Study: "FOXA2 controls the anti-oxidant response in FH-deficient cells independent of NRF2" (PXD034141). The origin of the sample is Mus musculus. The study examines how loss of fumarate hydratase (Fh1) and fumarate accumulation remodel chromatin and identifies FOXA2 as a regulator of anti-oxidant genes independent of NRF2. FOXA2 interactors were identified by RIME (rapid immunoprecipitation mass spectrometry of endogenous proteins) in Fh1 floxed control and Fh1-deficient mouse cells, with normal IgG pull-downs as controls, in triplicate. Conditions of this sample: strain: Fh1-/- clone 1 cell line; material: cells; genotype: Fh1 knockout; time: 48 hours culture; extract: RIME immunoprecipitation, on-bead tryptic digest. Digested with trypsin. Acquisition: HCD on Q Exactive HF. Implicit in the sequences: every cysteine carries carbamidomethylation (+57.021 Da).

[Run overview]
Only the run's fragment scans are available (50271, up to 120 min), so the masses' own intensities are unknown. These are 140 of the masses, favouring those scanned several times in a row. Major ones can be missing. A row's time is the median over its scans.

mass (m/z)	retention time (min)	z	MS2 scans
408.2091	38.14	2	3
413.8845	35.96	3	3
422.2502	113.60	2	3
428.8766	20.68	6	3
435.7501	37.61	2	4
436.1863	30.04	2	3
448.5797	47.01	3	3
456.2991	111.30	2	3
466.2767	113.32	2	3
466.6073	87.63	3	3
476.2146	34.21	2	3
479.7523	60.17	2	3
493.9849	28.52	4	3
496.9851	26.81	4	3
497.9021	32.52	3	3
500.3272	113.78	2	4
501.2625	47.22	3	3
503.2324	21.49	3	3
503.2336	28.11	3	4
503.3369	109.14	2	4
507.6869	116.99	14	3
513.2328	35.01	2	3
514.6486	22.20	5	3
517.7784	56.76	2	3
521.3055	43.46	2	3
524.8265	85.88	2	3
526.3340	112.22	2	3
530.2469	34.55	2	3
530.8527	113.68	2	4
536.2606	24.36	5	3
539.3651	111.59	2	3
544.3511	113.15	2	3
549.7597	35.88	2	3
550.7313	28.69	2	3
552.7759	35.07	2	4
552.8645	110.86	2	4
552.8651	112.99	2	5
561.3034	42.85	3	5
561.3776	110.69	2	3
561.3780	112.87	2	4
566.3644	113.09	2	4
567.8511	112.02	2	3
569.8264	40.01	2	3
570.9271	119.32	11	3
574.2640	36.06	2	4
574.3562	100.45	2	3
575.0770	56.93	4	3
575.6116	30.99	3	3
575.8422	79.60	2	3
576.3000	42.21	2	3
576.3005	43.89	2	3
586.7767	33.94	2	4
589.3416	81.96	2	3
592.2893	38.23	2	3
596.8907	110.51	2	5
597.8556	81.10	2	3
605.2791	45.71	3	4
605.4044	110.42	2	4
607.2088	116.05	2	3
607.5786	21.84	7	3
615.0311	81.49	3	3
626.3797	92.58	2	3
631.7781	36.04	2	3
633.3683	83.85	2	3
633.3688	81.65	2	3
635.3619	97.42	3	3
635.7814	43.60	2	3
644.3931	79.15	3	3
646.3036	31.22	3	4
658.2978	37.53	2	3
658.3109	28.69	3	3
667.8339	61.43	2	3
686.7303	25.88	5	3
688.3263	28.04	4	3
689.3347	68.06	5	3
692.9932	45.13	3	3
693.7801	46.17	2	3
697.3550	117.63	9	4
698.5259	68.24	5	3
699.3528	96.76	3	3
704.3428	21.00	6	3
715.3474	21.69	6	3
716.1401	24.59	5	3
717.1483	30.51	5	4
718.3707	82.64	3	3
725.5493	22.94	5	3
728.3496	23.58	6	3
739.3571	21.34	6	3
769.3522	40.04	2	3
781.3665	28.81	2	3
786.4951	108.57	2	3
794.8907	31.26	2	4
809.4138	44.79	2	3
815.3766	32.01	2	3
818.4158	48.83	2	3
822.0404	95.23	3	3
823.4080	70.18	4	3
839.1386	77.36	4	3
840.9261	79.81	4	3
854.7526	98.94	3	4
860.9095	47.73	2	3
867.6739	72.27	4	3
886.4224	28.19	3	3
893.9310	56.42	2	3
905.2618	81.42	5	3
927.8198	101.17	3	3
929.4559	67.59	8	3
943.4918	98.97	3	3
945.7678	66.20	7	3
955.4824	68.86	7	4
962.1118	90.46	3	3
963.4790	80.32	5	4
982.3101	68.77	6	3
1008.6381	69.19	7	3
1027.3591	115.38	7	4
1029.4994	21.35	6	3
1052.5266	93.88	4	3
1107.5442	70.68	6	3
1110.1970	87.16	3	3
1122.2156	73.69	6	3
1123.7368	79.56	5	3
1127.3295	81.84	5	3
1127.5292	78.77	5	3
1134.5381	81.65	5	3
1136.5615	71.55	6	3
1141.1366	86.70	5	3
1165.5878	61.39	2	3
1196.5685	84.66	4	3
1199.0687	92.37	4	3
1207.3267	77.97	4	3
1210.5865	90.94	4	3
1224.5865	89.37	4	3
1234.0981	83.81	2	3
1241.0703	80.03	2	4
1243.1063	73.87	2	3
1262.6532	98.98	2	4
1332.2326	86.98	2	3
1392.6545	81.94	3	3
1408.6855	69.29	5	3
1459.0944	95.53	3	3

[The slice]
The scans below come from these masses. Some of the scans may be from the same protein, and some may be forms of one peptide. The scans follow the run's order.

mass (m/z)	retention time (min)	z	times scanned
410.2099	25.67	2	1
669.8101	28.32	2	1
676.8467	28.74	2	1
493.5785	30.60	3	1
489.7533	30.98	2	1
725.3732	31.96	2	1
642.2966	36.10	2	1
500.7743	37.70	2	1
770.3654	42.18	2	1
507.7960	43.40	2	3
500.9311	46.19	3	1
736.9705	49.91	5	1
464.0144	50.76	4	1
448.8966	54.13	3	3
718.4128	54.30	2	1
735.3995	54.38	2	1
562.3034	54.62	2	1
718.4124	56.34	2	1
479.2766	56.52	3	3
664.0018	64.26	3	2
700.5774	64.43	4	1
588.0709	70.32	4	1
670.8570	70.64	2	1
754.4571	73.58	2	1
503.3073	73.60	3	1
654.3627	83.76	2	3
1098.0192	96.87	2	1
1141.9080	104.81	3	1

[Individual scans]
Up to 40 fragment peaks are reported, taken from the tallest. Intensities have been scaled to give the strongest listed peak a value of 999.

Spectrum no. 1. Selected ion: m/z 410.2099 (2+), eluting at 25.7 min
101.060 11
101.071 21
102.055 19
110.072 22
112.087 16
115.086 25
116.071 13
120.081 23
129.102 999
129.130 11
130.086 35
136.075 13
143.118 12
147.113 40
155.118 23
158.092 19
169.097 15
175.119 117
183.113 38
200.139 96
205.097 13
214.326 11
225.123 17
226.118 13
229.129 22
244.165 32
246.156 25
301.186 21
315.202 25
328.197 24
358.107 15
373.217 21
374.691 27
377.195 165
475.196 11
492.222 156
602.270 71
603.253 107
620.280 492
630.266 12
Proposed peptide: AKQDMAR
P(correct): 99%
Close rivals: n/a
From: Keratin, type II cytoskeletal 8 (Krt8, P11679) (or a close relative)
Matched peaks:
y_5+: 620.280
y_3+: 377.195
y_4+: 492.222
y_1+: 175.119
y_5-NH3+: 603.253
b_2+: 200.139
y_5-H2O+: 602.270
b_2-NH3+: 183.113
y_6++: 374.691
y_2+: 246.156
b_3+: 328.197
y_2-NH3+: 229.129
immonium Q: 101.071
y_1-NH3+: 158.092
immonium R-NH3: 112.087
y_4-NH3+: 475.196

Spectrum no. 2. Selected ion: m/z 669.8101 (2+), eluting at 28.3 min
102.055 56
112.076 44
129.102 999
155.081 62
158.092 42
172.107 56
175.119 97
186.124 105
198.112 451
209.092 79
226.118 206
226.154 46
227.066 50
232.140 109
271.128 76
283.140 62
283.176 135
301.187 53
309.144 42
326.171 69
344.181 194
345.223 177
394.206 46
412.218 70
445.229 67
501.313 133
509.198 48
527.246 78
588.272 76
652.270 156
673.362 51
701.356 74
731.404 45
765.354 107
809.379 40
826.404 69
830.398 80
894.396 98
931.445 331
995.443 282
Proposed peptide: TK(+114.03)TEISEM(+15.99)NR
P(correct): 90%
Close rivals: n/a
From: Keratin, type II cytoskeletal 8 (Krt8, P11679) (or a close relative)
Matched peaks:
y_8-CH4SO+: 931.445
y_8+: 995.443
b_2+: 344.181
y_5+: 652.270
y_6+: 765.354
y_7+: 894.396
y_1+: 175.119
y_7-CH4SO+: 830.398
y_5-CH4SO+: 588.272
y_6-CH4SO+: 701.356
b_2-H2O+: 326.171
b_3+: 445.229
immonium E: 102.055
y_1-NH3+: 158.092

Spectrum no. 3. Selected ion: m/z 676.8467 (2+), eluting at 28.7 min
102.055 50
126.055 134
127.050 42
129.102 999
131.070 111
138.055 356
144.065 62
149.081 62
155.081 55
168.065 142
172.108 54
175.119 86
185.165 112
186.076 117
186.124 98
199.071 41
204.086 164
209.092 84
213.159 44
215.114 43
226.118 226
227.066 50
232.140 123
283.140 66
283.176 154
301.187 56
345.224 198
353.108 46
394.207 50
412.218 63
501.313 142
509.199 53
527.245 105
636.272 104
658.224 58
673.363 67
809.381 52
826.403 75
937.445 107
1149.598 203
Proposed peptide: unassigned

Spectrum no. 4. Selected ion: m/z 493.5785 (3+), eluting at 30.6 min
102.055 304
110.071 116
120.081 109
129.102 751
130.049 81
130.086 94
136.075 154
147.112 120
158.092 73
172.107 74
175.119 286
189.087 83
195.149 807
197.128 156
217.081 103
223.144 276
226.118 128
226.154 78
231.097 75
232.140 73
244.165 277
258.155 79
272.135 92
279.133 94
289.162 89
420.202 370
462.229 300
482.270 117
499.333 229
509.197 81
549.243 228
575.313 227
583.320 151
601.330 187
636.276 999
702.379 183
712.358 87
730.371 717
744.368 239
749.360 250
Proposed peptide: RTK(+114.03)TEISEMNR
P(correct): 90%
Close rivals: n/a
From: Keratin, type II cytoskeletal 8 (Krt8, P11679) (or a close relative)
Matched peaks:
y_5+: 636.276
b_5+: 730.371
y_3+: 420.202
immonium E: 102.055
y_1+: 175.119
y_6+: 749.360
y_4+: 549.243
b_4+: 601.330
a_5+: 702.379
b_4-H2O+: 583.320
b_3-H2O+: 482.270
int SE: 217.081
y_2-NH3+: 272.135
y_2+: 289.162
b_5-H2O+: 712.358
int SE-CO: 189.087
b_2+: 258.155
int TE: 231.097
y_1-NH3+: 158.092

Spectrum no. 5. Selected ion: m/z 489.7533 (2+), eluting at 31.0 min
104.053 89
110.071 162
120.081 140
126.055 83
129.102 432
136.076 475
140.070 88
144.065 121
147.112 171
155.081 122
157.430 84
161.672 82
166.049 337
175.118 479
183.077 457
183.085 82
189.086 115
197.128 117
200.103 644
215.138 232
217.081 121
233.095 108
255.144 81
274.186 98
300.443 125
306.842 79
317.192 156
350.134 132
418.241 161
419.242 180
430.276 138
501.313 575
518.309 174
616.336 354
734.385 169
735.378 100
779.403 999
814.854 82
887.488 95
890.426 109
Proposed peptide: AQYDAIAAR
P(correct): 99%
Close rivals: n/a
From: Keratin, type II cytoskeletal 80 (Krt80, Q0VBK2) (or a close relative), a common contaminant
Matched peaks:
y_7+: 779.403
b_2+: 200.103
y_5+: 501.313
y_1+: 175.118
immonium Y: 136.076
b_2-NH3+: 183.077
y_6+: 616.336
y_3+: 317.192
y_4+: 430.276
int YDA: 350.134
y_8-NH3+: 890.426

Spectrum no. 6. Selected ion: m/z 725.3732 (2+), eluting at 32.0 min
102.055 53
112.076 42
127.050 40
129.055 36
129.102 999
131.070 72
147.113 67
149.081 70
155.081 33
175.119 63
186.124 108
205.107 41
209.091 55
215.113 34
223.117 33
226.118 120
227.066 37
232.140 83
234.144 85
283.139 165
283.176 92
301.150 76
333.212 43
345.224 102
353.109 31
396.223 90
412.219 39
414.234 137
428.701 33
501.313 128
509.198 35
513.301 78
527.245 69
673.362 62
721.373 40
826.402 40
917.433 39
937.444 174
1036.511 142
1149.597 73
Proposed peptide: DGKLVSESSDVVSK
P(correct): 99%
Close rivals: n/a
From: Keratin, type II cytoskeletal 8 (Krt8, P11679) (or a close relative)
Matched peaks:
y_1-H2O+: 129.102
y_9+: 937.444
b_3-H2O+: 283.139
y_10+: 1036.511
b_4+: 414.234
b_4-H2O+: 396.223
y_2+: 234.144
b_5+: 513.301
b_3+: 301.150
y_11+: 1149.597
y_1+: 147.113
immonium E: 102.055
y_3+: 333.212
y_7+: 721.373

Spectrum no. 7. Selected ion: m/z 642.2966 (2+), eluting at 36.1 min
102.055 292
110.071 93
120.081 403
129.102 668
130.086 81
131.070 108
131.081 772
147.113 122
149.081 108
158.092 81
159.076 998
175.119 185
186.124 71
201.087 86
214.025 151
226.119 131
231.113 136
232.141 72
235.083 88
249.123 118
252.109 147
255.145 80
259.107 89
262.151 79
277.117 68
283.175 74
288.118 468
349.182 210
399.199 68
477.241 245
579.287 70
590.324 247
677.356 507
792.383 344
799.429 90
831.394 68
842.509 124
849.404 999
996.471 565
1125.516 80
Proposed peptide: SAEFGN(+0.98)SLQSSR
P(correct): 99%
Close rivals: n/a
From: Keratin, type II cytoskeletal 80 (Krt80, Q0VBK2) (or a close relative), a common contaminant
Matched peaks:
y_8+: 849.404
b_2+: 159.076
a_2+: 131.081
y_9+: 996.471
y_6+: 677.356
b_3+: 288.118
immonium F: 120.081
y_7+: 792.383
immonium E: 102.055
y_5+: 590.324
y_4+: 477.241
y_3+: 349.182
y_1+: 175.119
int EF-CO: 249.123
int EF-H2O: 259.107
int AE: 201.087
y_1-NH3+: 158.092
y_10+: 1125.516
y_2+: 262.151
int EF: 277.117
y_8-H2O+: 831.394

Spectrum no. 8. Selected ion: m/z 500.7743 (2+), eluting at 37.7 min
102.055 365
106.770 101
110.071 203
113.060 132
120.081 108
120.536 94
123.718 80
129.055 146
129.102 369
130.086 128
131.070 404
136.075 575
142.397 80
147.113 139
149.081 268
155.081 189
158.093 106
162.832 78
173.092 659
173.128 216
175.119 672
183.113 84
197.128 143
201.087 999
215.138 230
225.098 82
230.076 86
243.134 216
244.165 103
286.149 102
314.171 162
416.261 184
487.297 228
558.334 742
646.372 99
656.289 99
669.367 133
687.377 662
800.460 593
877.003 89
Proposed peptide: AELEAALQR
P(correct): 99%
Close rivals: n/a
From: Keratin, type II cytoskeletal 8 (Krt8, P11679) (or a close relative)
Matched peaks:
b_2+: 201.087
y_5+: 558.334
y_1+: 175.119
y_6+: 687.377
a_2+: 173.092
y_7+: 800.460
immonium E: 102.055
int EL-CO: 215.138
y_4+: 487.297
int EL: 243.134
y_3+: 416.261
b_3+: 314.171
y_6-H2O+: 669.367
y_1-NH3+: 158.093
y_2-NH3+: 286.149

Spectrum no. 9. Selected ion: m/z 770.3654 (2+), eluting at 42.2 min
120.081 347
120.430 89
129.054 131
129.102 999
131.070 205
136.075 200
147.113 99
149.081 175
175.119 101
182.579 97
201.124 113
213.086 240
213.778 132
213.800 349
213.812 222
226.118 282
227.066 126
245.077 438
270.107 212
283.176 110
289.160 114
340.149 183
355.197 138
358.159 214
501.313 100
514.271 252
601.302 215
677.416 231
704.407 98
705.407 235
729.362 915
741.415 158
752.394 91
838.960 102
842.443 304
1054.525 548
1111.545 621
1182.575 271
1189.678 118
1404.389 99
Proposed peptide: EDLAGPDIGASPQGGR
P(correct): 90%
Close rivals: n/a
From: Ras-specific guanine nucleotide-releasing factor RalGPS2 (Ralgps2, Q9ERD6)
Matched peaks:
y_8+: 729.362
y_12+: 1111.545
y_11+: 1054.525
b_2+: 245.077
y_9+: 842.443
int PQ: 226.118
y_13+: 1182.575
y_5+: 514.271
int PD: 213.086
y_6+: 601.302
b_3+: 358.159
int GPD: 270.107
b_3-H2O+: 340.149
b_2-H2O+: 227.066
y_3+: 289.160
y_1+: 175.119

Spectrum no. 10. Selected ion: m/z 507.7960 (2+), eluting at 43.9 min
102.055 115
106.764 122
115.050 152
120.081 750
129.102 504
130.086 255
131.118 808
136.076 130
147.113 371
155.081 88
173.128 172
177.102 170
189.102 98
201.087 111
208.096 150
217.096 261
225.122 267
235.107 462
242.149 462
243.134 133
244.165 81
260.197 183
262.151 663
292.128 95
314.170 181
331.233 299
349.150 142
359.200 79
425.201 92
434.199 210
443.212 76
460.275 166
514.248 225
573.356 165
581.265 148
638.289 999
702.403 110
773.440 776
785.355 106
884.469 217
Proposed peptide: LQAEIEALK
P(correct): 99%
Close rivals: n/a
From: Keratin, type II cytoskeletal 8 (Krt8, P11679) (or a close relative)
Matched peaks:
y_7+: 773.440
y_1-H2O+: 129.102
b_2+: 242.149
y_1+: 147.113
y_3+: 331.233
b_2-NH3+: 225.122
y_1-NH3+: 130.086
y_8-NH3+: 884.469
y_2+: 260.197
int AEI: 314.170
y_4+: 460.275
y_5+: 573.356
immonium E: 102.055
y_6+: 702.403
b_4-NH3+: 425.201
int AEIE: 443.212

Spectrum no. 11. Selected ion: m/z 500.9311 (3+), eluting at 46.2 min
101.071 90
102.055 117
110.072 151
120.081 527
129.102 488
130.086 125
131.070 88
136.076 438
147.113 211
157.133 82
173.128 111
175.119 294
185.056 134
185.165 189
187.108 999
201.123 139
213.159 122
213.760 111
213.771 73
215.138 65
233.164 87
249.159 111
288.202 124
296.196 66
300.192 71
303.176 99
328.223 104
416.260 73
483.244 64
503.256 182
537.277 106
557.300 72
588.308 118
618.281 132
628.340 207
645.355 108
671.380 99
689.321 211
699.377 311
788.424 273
Proposed peptide: RASLEAAIADAEQR
P(correct): 99%
Close rivals: n/a
From: Keratin, type II cytoskeletal 8 (Krt8, P11679) (or a close relative)
Matched peaks:
b_7+: 699.377
y_1+: 175.119
y_6+: 689.321
b_6+: 628.340
y_4+: 503.256
y_5+: 618.281
immonium E: 102.055
a_7+: 671.380
y_2+: 303.176
immonium Q: 101.071
b_5+: 557.300

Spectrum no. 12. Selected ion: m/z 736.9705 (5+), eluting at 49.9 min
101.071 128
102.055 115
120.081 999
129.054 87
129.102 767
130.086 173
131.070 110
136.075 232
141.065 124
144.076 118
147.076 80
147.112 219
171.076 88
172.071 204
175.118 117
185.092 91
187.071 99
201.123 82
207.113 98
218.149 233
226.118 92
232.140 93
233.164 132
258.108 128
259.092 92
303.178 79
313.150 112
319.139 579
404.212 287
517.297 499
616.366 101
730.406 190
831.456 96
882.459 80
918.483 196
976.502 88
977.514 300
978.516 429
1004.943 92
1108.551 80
Proposed peptide: not identified

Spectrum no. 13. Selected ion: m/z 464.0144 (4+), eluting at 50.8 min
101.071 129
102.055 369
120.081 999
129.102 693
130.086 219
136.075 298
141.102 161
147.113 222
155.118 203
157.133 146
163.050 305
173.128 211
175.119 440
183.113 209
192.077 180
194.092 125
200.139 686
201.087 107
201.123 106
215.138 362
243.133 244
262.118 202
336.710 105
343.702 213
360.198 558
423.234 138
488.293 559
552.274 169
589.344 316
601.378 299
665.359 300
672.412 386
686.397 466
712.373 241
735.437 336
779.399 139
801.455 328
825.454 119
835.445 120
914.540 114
Proposed peptide: NINRLQAEIEALKGQR
P(correct): 90%
Close rivals: n/a
From: Keratin, type II cytoskeletal 8 (Krt8, P11679) (or a close relative)
Matched peaks:
a_2+: 200.139
y_4+: 488.293
y_3+: 360.198
y_1+: 175.119
y_6+: 672.412
immonium E: 102.055
y_7+: 801.455
y_5+: 601.378
immonium Q: 101.071
y_8+: 914.540
y_6++: 336.710

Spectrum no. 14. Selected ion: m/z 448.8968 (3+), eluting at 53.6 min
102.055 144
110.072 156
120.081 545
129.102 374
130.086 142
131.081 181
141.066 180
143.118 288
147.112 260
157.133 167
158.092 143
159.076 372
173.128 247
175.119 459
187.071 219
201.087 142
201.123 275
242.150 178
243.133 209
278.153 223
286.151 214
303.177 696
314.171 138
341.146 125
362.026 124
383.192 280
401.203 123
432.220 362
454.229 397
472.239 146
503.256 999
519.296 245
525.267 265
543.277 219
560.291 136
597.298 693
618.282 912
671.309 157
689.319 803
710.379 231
Compared with scan 11, the neutral mass is about 156.10 Da lighter. The peaks in common include that scan's y_1+, y_2+, y_4+, y_5+ and y_6+. Moved by the same mass: that scan's b_5+ to 401.203 (b_4+ here), b_6+ to 472.239 (b_5+ here), b_7+ to 543.277 (b_6+ here).
Proposed peptide: ASLEAAIADAEQR
P(correct): 99%
Close rivals: n/a
From: Keratin, type II cytoskeletal 8 (Krt8, P11679) (or a close relative)
Matched peaks:
y_4+: 503.256
y_5+: 618.282
y_6+: 689.319
y_2+: 303.177
y_1+: 175.119
b_5-H2O+: 454.229
b_2+: 159.076
y_3+: 432.220
b_4-H2O+: 383.192
int SL: 201.123
b_6-H2O+: 525.267
int SL-CO: 173.128
b_6+: 543.277
int AD: 187.071
y_2-NH3+: 286.151
int LE: 243.133
a_2+: 131.081
b_2-H2O+: 141.066
y_6-H2O+: 671.309
b_5+: 472.239
immonium E: 102.055
y_1-NH3+: 158.092
int EA: 201.087
int LEA: 314.171
b_4+: 401.203

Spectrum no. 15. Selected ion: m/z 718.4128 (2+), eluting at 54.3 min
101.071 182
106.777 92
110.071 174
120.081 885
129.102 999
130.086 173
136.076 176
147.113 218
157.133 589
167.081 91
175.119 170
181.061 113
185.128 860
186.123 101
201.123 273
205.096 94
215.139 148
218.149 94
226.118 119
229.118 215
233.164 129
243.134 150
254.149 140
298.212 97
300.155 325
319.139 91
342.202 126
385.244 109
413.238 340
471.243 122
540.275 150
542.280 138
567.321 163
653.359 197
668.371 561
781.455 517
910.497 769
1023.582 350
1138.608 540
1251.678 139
Proposed peptide: LALDIEITTYRK
P(correct): 99%
Close rivals: n/a
From: Keratin, type II cytoskeletal 8 (Krt8, P11679) (or a close relative)
Matched peaks:
y_1-H2O+: 129.102
b_2+: 185.128
y_7+: 910.497
a_2+: 157.133
y_5+: 668.371
y_9+: 1138.608
y_6+: 781.455
y_8+: 1023.582
b_4+: 413.238
int ALD: 300.155
int LD-CO: 201.123
y_1+: 147.113
int LD: 229.118
y_11-NH3++: 653.359
immonium Y: 136.076
y_1-NH3+: 130.086
y_4+: 567.321
int IE: 243.134
int IT: 215.139
int LDI: 342.202
int LDIE: 471.243
a_4+: 385.244
b_3+: 298.212

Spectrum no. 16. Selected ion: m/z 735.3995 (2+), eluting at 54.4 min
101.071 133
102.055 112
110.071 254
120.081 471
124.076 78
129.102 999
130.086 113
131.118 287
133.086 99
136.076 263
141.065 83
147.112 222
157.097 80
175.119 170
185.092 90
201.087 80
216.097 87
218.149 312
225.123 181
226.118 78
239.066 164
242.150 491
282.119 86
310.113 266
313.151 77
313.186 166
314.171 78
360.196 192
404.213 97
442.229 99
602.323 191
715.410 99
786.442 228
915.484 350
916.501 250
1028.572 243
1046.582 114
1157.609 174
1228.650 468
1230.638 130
Against scan 10, this peptide measures about 455.21 Da heavier. The peaks in common include scan 10's b_2+. Shifted by that mass: scan 10's y_1+ to 602.323 (y_4+ here), y_2+ to 715.410 (y_5+ here), y_3+ to 786.442 (y_6+ here), y_4+ to 915.484 (y_7+ here), y_5+ to 1028.572 (y_8+ here).
Proposed peptide: LQAEIEALK(+114.03)GQR
P(correct): 90%
Close rivals: n/a
From: Keratin, type II cytoskeletal 8 (Krt8, P11679) (or a close relative)
Matched peaks:
b_2+: 242.150
y_10+: 1228.650
y_7+: 915.484
y_8+: 1028.572
y_6+: 786.442
y_3+: 360.196
y_4+: 602.323
b_2-NH3+: 225.123
y_9+: 1157.609
y_1+: 175.119
b_3+: 313.186
immonium Q: 101.071
immonium E: 102.055
y_5+: 715.410
b_4+: 442.229
int AEI: 314.171

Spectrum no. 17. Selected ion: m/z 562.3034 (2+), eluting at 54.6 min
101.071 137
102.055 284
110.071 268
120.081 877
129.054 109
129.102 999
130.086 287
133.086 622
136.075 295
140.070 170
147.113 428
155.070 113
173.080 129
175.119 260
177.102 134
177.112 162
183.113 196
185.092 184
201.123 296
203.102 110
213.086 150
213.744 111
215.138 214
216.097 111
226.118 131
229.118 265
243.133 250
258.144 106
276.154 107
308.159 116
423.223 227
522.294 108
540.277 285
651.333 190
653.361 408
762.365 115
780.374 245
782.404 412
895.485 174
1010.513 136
Proposed peptide: LDIEITTYR
P(correct): 99%
Close rivals: n/a
From: Keratin, type II cytoskeletal 8 (Krt8, P11679) (or a close relative)
Matched peaks:
y_6+: 782.404
y_5+: 653.361
a_2+: 201.123
immonium Y: 136.075
y_4+: 540.277
immonium E: 102.055
b_2+: 229.118
y_1+: 175.119
y_7+: 895.485
y_8+: 1010.513

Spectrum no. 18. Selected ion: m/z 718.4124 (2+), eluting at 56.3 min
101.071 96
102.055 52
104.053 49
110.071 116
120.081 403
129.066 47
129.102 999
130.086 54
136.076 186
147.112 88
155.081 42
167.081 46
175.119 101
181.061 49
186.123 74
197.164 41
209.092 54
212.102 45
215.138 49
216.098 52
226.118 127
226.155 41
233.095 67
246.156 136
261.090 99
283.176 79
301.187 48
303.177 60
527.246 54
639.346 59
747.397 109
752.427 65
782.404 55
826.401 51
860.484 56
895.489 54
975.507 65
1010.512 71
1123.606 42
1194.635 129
Compared with scan 17, the neutral mass is about 312.22 Da heavier. Shared peaks include that scan's y_1+, y_6+, y_7+ and y_8+.
Proposed peptide: KLALDIEITTYR
P(correct): 98%
Close rivals: n/a
From: Keratin, type II cytoskeletal 8 (Krt8, P11679) (or a close relative)
Matched peaks:
immonium Y: 136.076
y_10+: 1194.635
y_1+: 175.119
y_8+: 1010.512
y_6+: 782.404
y_7+: 895.489
immonium E: 102.055
y_9+: 1123.606

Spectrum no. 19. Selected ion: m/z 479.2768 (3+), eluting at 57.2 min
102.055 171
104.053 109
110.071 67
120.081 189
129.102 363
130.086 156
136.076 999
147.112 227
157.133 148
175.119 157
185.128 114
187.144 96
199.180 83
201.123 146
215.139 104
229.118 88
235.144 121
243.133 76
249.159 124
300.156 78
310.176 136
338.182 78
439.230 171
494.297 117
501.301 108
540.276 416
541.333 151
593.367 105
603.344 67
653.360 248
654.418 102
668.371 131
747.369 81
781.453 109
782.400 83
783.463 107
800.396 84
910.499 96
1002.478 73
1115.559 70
Relative to scan 17, the neutral mass is about 312.22 Da heavier. Shared peaks include scan 17's y_1+, y_4+, y_5+ and y_6+. Shifted by that mass: scan 17's b_2+ to 541.333 (b_5+ here).
Proposed peptide: KLALDIEITTYR
P(correct): 99%
Close rivals: n/a
From: Keratin, type II cytoskeletal 8 (Krt8, P11679) (or a close relative)
Matched peaks:
immonium Y: 136.076
y_4+: 540.276
y_5+: 653.360
immonium E: 102.055
y_3+: 439.230
y_1+: 175.119
b_5+: 541.333
int LA-CO: 157.133
int LD-CO: 201.123
int LA: 185.128
b_7+: 783.463
int IT: 215.139
b_6+: 654.418
int IT-CO: 187.144
int LD: 229.118
y_6+: 782.400
y_2+: 338.182
int ALD: 300.156
int IE: 243.133

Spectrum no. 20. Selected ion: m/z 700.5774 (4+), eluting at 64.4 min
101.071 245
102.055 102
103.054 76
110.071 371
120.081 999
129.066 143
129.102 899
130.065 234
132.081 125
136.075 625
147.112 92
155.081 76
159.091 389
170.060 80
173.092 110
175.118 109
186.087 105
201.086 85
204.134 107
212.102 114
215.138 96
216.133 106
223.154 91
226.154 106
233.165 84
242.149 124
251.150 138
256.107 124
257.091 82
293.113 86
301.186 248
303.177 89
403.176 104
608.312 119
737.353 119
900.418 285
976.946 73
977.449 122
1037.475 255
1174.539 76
Proposed peptide: WSFLQGQGSATFDLSHHYETFQGR
P(correct): 90%
Close rivals: n/a
From: Keratin, type II cytoskeletal 80 (Krt80, Q0VBK2) (or a close relative), a common contaminant
Matched peaks:
immonium F: 120.081
immonium Y: 136.075
immonium W: 159.091
immonium H: 110.071
y_7+: 900.418
y_8+: 1037.475
immonium Q: 101.071
int LQ: 242.149
b_2-H2O+: 256.107
y_17++ M+1: 977.449
y_6+: 737.353
y_5+: 608.312
int AT: 173.092
y_1+: 175.118
int QG: 186.087
b_3-H2O+: 403.176
immonium E: 102.055
int YE: 293.113
int AT-H2O: 155.081
y_9+: 1174.539
y_17++: 976.946

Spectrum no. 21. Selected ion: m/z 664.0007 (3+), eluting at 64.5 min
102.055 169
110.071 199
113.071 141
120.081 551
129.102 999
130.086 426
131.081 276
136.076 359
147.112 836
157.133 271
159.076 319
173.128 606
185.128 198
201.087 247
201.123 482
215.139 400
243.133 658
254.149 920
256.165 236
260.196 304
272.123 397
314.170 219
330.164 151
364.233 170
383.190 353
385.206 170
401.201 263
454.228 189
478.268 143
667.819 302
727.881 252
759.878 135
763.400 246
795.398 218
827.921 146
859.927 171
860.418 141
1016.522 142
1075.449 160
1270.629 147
Proposed peptide: ASLEAAIADAEQRGEM(+15.99)AIK
P(correct): 90%
Close rivals: n/a
From: Keratin, type II cytoskeletal 8 (Krt8, P11679) (or a close relative)
Matched peaks:
y_1-H2O+: 129.102
b_3-H2O+: 254.149
y_1+: 147.112
y_1-NH3+: 130.086
int EAA: 272.123
b_4-H2O+: 383.190
b_2+: 159.076
y_2+: 260.196
y_12++: 667.819
a_2+: 131.081
b_4+: 401.201
y_14-CH4SO++: 727.881
y_15-CH4SO++: 763.400
int AAI: 256.165
int LEA: 314.170
y_15++: 795.398
b_5-H2O+: 454.228
y_16++: 859.927
int LEAA: 385.206
immonium E: 102.055
int SLE: 330.164
y_12-CH4SO+: 1270.629
y_16-CH4SO++: 827.921
y_4+: 478.268
y_14++: 759.878

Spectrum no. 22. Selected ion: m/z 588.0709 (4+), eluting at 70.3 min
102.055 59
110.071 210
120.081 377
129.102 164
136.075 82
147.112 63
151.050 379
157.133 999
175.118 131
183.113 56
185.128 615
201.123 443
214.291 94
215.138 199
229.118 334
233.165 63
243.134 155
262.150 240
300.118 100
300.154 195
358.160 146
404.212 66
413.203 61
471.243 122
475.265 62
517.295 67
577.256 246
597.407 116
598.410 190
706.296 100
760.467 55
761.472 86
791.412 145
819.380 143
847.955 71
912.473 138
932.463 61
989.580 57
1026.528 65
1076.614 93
Proposed peptide: LALDIEITTYRKLLEGEESR
P(correct): 99%
Close rivals: n/a
From: Keratin, type II cytoskeletal 8 (Krt8, P11679) (or a close relative)
Matched peaks:
a_2+: 157.133
b_2+: 185.128
int LD-CO: 201.123
int LD: 229.118
y_5+: 577.256
y_2+: 262.150
int IT: 215.138
int ALD: 300.154
int IE: 243.134
int DIE: 358.160
y_13++: 791.412
y_7+: 819.380
y_15++: 912.473
y_1+: 175.118
int LDIE: 471.243
y_6+: 706.296
immonium Y: 136.075
y_14++: 847.955
y_17++: 1026.528
y_8+: 932.463
immonium E: 102.055

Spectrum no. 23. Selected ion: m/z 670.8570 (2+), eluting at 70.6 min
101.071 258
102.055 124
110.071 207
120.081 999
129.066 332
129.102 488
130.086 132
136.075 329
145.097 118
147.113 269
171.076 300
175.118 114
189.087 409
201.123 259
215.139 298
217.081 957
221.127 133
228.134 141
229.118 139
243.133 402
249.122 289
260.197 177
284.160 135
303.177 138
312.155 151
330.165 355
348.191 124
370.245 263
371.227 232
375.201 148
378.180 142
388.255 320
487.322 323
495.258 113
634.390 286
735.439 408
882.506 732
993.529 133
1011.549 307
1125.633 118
Proposed peptide: TDLEFTFVQLK
P(correct): 99%
Close rivals: n/a
From: Keratin, type II cytoskeletal 80 (Krt80, Q0VBK2) (or a close relative), a common contaminant
Matched peaks:
immonium F: 120.081
b_2+: 217.081
y_7+: 882.506
y_1-H2O+: 129.102
a_2+: 189.087
y_6+: 735.439
int LE: 243.133
b_3+: 330.165
y_4+: 487.322
y_3+: 388.255
y_8+: 1011.549
int LE-CO: 215.139
int FT: 249.122
y_5+: 634.390
y_1+: 147.113
y_3-H2O+: 370.245
int DL-CO: 201.123
immonium Q: 101.071
y_3-NH3+: 371.227
y_2+: 260.197
b_3-H2O+: 312.155
int FVQ: 375.201
int VQ: 228.134
int DL: 229.118
y_8-H2O+: 993.529
int FT-CO: 221.127
y_1-NH3+: 130.086
int TFV: 348.191
immonium E: 102.055
int FTFV: 495.258

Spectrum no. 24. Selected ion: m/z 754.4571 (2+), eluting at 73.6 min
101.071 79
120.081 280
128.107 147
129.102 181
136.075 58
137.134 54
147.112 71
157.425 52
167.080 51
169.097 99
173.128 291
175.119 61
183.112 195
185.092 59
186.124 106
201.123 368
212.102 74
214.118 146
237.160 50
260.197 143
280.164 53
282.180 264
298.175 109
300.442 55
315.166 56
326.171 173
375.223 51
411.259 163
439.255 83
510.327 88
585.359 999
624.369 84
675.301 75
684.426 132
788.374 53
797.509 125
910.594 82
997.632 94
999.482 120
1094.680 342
Proposed peptide: VTVNPSLLVPLDLK
P(correct): 99%
Close rivals: n/a
From: Keratin, type II cytoskeletal 80 (Krt80, Q0VBK2) (or a close relative), a common contaminant
Matched peaks:
y_5+: 585.359
b_2+: 201.123
y_10+: 1094.680
a_2+: 173.128
b_3-H2O+: 282.180
b_2-H2O+: 183.112
y_1-H2O+: 129.102
int PLD: 326.171
int PSLL: 411.259
int VN: 214.118
y_2+: 260.197
y_6+: 684.426
y_7+: 797.509
int PSL: 298.175
int VN-CO: 186.124
y_9+: 997.632
int PSLLV: 510.327
int PLDL: 439.255
y_8+: 910.594
int NP: 212.102
y_1+: 147.112
int PS: 185.092
int TVN: 315.166
int PSL-H2O: 280.164
y_3+: 375.223
int PS-H2O: 167.080

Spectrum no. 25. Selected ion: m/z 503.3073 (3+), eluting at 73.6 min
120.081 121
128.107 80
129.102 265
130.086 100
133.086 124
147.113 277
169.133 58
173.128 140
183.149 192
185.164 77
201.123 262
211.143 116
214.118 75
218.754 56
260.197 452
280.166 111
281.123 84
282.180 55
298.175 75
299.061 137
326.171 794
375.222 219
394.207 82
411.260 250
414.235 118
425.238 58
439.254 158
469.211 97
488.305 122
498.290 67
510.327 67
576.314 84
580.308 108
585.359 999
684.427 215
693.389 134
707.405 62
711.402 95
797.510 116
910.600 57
The same neutral mass as scan 24, in a different charge state and at about the same time. Shared peaks include scan 24's b_2+, y_1+, y_2+, y_3+, y_5+, y_6+, y_7+ and y_8+.
Proposed peptide: VTVNPSLLVPLDLK
P(correct): 99%
Close rivals: n/a
From: Keratin, type II cytoskeletal 80 (Krt80, Q0VBK2) (or a close relative), a common contaminant
Matched peaks:
y_5+: 585.359
int PLD: 326.171
y_2+: 260.197
y_1+: 147.113
y_1-H2O+: 129.102
b_2+: 201.123
int PSLL: 411.260
y_3+: 375.222
y_6+: 684.427
int PL-CO: 183.149
int PLDL: 439.254
a_2+: 173.128
b_7-H2O+: 693.389
y_4+: 488.305
b_4+: 414.235
int PL: 211.143
y_7+: 797.510
int PSL-H2O: 280.166
b_6-H2O+: 580.308
y_1-NH3+: 130.086
b_7+: 711.402
int PSL: 298.175
int VN: 214.118
int PSLLV: 510.327
int VPLD: 425.238
y_8+: 910.600
b_3-H2O+: 282.180

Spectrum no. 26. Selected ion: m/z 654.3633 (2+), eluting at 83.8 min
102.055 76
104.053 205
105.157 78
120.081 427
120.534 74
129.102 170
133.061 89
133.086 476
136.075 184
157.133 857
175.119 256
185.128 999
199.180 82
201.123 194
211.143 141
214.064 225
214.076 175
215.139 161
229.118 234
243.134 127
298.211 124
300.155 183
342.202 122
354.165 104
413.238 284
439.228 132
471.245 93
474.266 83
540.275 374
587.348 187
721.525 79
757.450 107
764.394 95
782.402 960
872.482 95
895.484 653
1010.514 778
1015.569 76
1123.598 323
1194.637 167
Compared with scan 19, this peptide measures about 128.10 Da lighter. Shared peaks include scan 19's y_1+, y_3+, y_4+ and y_6+. Shifted by that mass: that scan's b_5+ to 413.238 (b_4+ here).
Proposed peptide: LALDIEITTYR
P(correct): 99%
Close rivals: n/a
From: Keratin, type II cytoskeletal 8 (Krt8, P11679) (or a close relative)
Matched peaks:
b_2+: 185.128
y_6+: 782.402
a_2+: 157.133
y_8+: 1010.514
y_7+: 895.484
y_4+: 540.275
y_9+: 1123.598
b_4+: 413.238
y_1+: 175.119
int LD: 229.118
int LD-CO: 201.123
immonium Y: 136.075
int ALD: 300.155
y_10+: 1194.637
int IT: 215.139
y_3+: 439.228
int IE: 243.134
b_3+: 298.211
int LDI: 342.202
y_6-H2O+: 764.394
int LDIE: 471.245
immonium E: 102.055

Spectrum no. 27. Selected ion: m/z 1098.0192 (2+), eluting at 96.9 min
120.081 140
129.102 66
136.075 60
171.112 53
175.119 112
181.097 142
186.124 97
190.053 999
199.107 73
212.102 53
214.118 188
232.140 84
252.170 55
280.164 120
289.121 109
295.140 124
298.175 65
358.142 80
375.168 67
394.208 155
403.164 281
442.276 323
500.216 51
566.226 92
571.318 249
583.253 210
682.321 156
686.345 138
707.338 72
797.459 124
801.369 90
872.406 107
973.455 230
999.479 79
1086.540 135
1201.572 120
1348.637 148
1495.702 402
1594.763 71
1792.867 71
Proposed peptide: (+42.01)-M(+15.99)VNPTVFFDITADDEPLGR
P(correct): 99%
Close rivals: n/a
From: Peptidyl-prolyl cis-trans isomerase A (Ppia, P17742)
Matched peaks:
b_1+: 190.053
y_13+: 1495.702
y_4+: 442.276
b_3+: 403.164
y_5+: 571.318
y_9+: 973.455
b_5-H2O+: 583.253
int VN: 214.118
b_6-H2O+: 682.321
y_12+: 1348.637
int PT-H2O: 181.097
immonium F: 120.081
y_6+: 686.345
y_10+: 1086.540
y_11+: 1201.572
int PTV-H2O: 280.164
y_1+: 175.119
b_2+: 289.121
y_8+: 872.406
int VN-CO: 186.124
y_7+: 801.369
y_2+: 232.140
int PT: 199.107
int PTVFFD: 707.338
y_14+: 1594.763
y_16+: 1792.867
a_3+: 375.168
int PTV: 298.175
int LG: 171.112
int NP: 212.102
b_4+: 500.216

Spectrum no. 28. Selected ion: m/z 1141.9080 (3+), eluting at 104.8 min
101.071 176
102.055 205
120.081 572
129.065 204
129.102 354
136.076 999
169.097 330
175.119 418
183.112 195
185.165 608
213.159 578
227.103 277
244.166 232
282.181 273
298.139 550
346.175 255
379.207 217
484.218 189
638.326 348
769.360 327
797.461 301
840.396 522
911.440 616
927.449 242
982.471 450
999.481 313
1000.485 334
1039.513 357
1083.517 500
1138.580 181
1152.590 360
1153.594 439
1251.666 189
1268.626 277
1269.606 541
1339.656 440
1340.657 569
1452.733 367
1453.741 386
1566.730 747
Proposed peptide: VIPALSNWEQILYVTEPEAWTAAAMYQATR via the M+1 peak
P(correct): 90%
Close rivals: n/a
From: Bystin (Bysl, O54825)
Matched peaks:
immonium Y: 136.076
y_14+: 1566.730
y_8+: 911.440
a_2+: 185.165
b_2+: 213.159
y_12+: 1340.657
int PEA: 298.139
y_11+: 1269.606
y_7+: 840.396
y_10+: 1083.517
y_9+: 982.471
y_1+: 175.119
y_5+: 638.326
int PA: 169.097
y_6+: 769.360
int EP: 227.103
int IPA: 282.181
immonium E: 102.055
b_11+: 1251.666
int PEAW: 484.218
b_10+: 1138.580
immonium Q: 101.071

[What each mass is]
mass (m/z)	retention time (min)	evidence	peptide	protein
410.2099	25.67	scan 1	AKQDMAR	Krt8 (or a close relative)
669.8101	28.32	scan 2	TK(+114.03)TEISEM(+15.99)NR	Krt8 (or a close relative)
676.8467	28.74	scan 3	unlabelled	-
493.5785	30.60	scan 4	RTK(+114.03)TEISEMNR	Krt8 (or a close relative)
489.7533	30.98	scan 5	AQYDAIAAR	Krt80 (or a close relative), a contaminant
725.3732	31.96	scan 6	DGKLVSESSDVVSK	Krt8 (or a close relative)
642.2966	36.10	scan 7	SAEFGN(+0.98)SLQSSR	Krt80 (or a close relative), a contaminant
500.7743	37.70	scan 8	AELEAALQR	Krt8 (or a close relative)
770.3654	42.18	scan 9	EDLAGPDIGASPQGGR	Ralgps2
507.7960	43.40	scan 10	LQAEIEALK	Krt8 (or a close relative)
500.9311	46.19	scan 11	RASLEAAIADAEQR	Krt8 (or a close relative)
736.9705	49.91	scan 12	unlabelled	-
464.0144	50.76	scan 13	NINRLQAEIEALKGQR	Krt8 (or a close relative)
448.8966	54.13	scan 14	ASLEAAIADAEQR	Krt8 (or a close relative)
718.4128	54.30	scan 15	LALDIEITTYRK	Krt8 (or a close relative)
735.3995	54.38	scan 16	LQAEIEALK(+114.03)GQR	Krt8 (or a close relative)
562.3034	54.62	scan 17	LDIEITTYR	Krt8 (or a close relative)
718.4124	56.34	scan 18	KLALDIEITTYR	Krt8 (or a close relative)
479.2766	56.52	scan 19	KLALDIEITTYR	Krt8 (or a close relative)
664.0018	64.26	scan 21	ASLEAAIADAEQRGEM(+15.99)AIK	Krt8 (or a close relative)
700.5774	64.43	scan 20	WSFLQGQGSATFDLSHHYETFQGR	Krt80 (or a close relative), a contaminant
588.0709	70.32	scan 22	LALDIEITTYRKLLEGEESR	Krt8 (or a close relative)
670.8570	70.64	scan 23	TDLEFTFVQLK	Krt80 (or a close relative), a contaminant
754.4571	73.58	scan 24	VTVNPSLLVPLDLK	Krt80 (or a close relative), a contaminant
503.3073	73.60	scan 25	VTVNPSLLVPLDLK	Krt80 (or a close relative), a contaminant
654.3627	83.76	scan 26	LALDIEITTYR	Krt8 (or a close relative)
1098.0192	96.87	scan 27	(+42.01)-M(+15.99)VNPTVFFDITADDEPLGR	Ppia
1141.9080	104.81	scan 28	VIPALSNWEQILYVTEPEAWTAAAMYQATR via the M+1 peak	Bysl

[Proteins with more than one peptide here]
- Scans 1, 2, 4, 6, 8, 10, 11, 13, 14, 15, 16, 17, 18, 19, 21, 22 and 26: 16 peptides of Keratin, type II cytoskeletal 8 (Krt8, P11679). These scans cover residues 308-353, 360-375, 387-407 and 477-490 of its 490 residues. 2 of the peptides could also come from a close relative.
- Scans 5, 7, 20, 23, 24 and 25: 5 peptides of Keratin, type II cytoskeletal 80 (Krt80, Q0VBK2), a common contaminant. These scans cover residues 58-71, 115-138, 179-189, 257-265 and 285-296 of its 452 residues.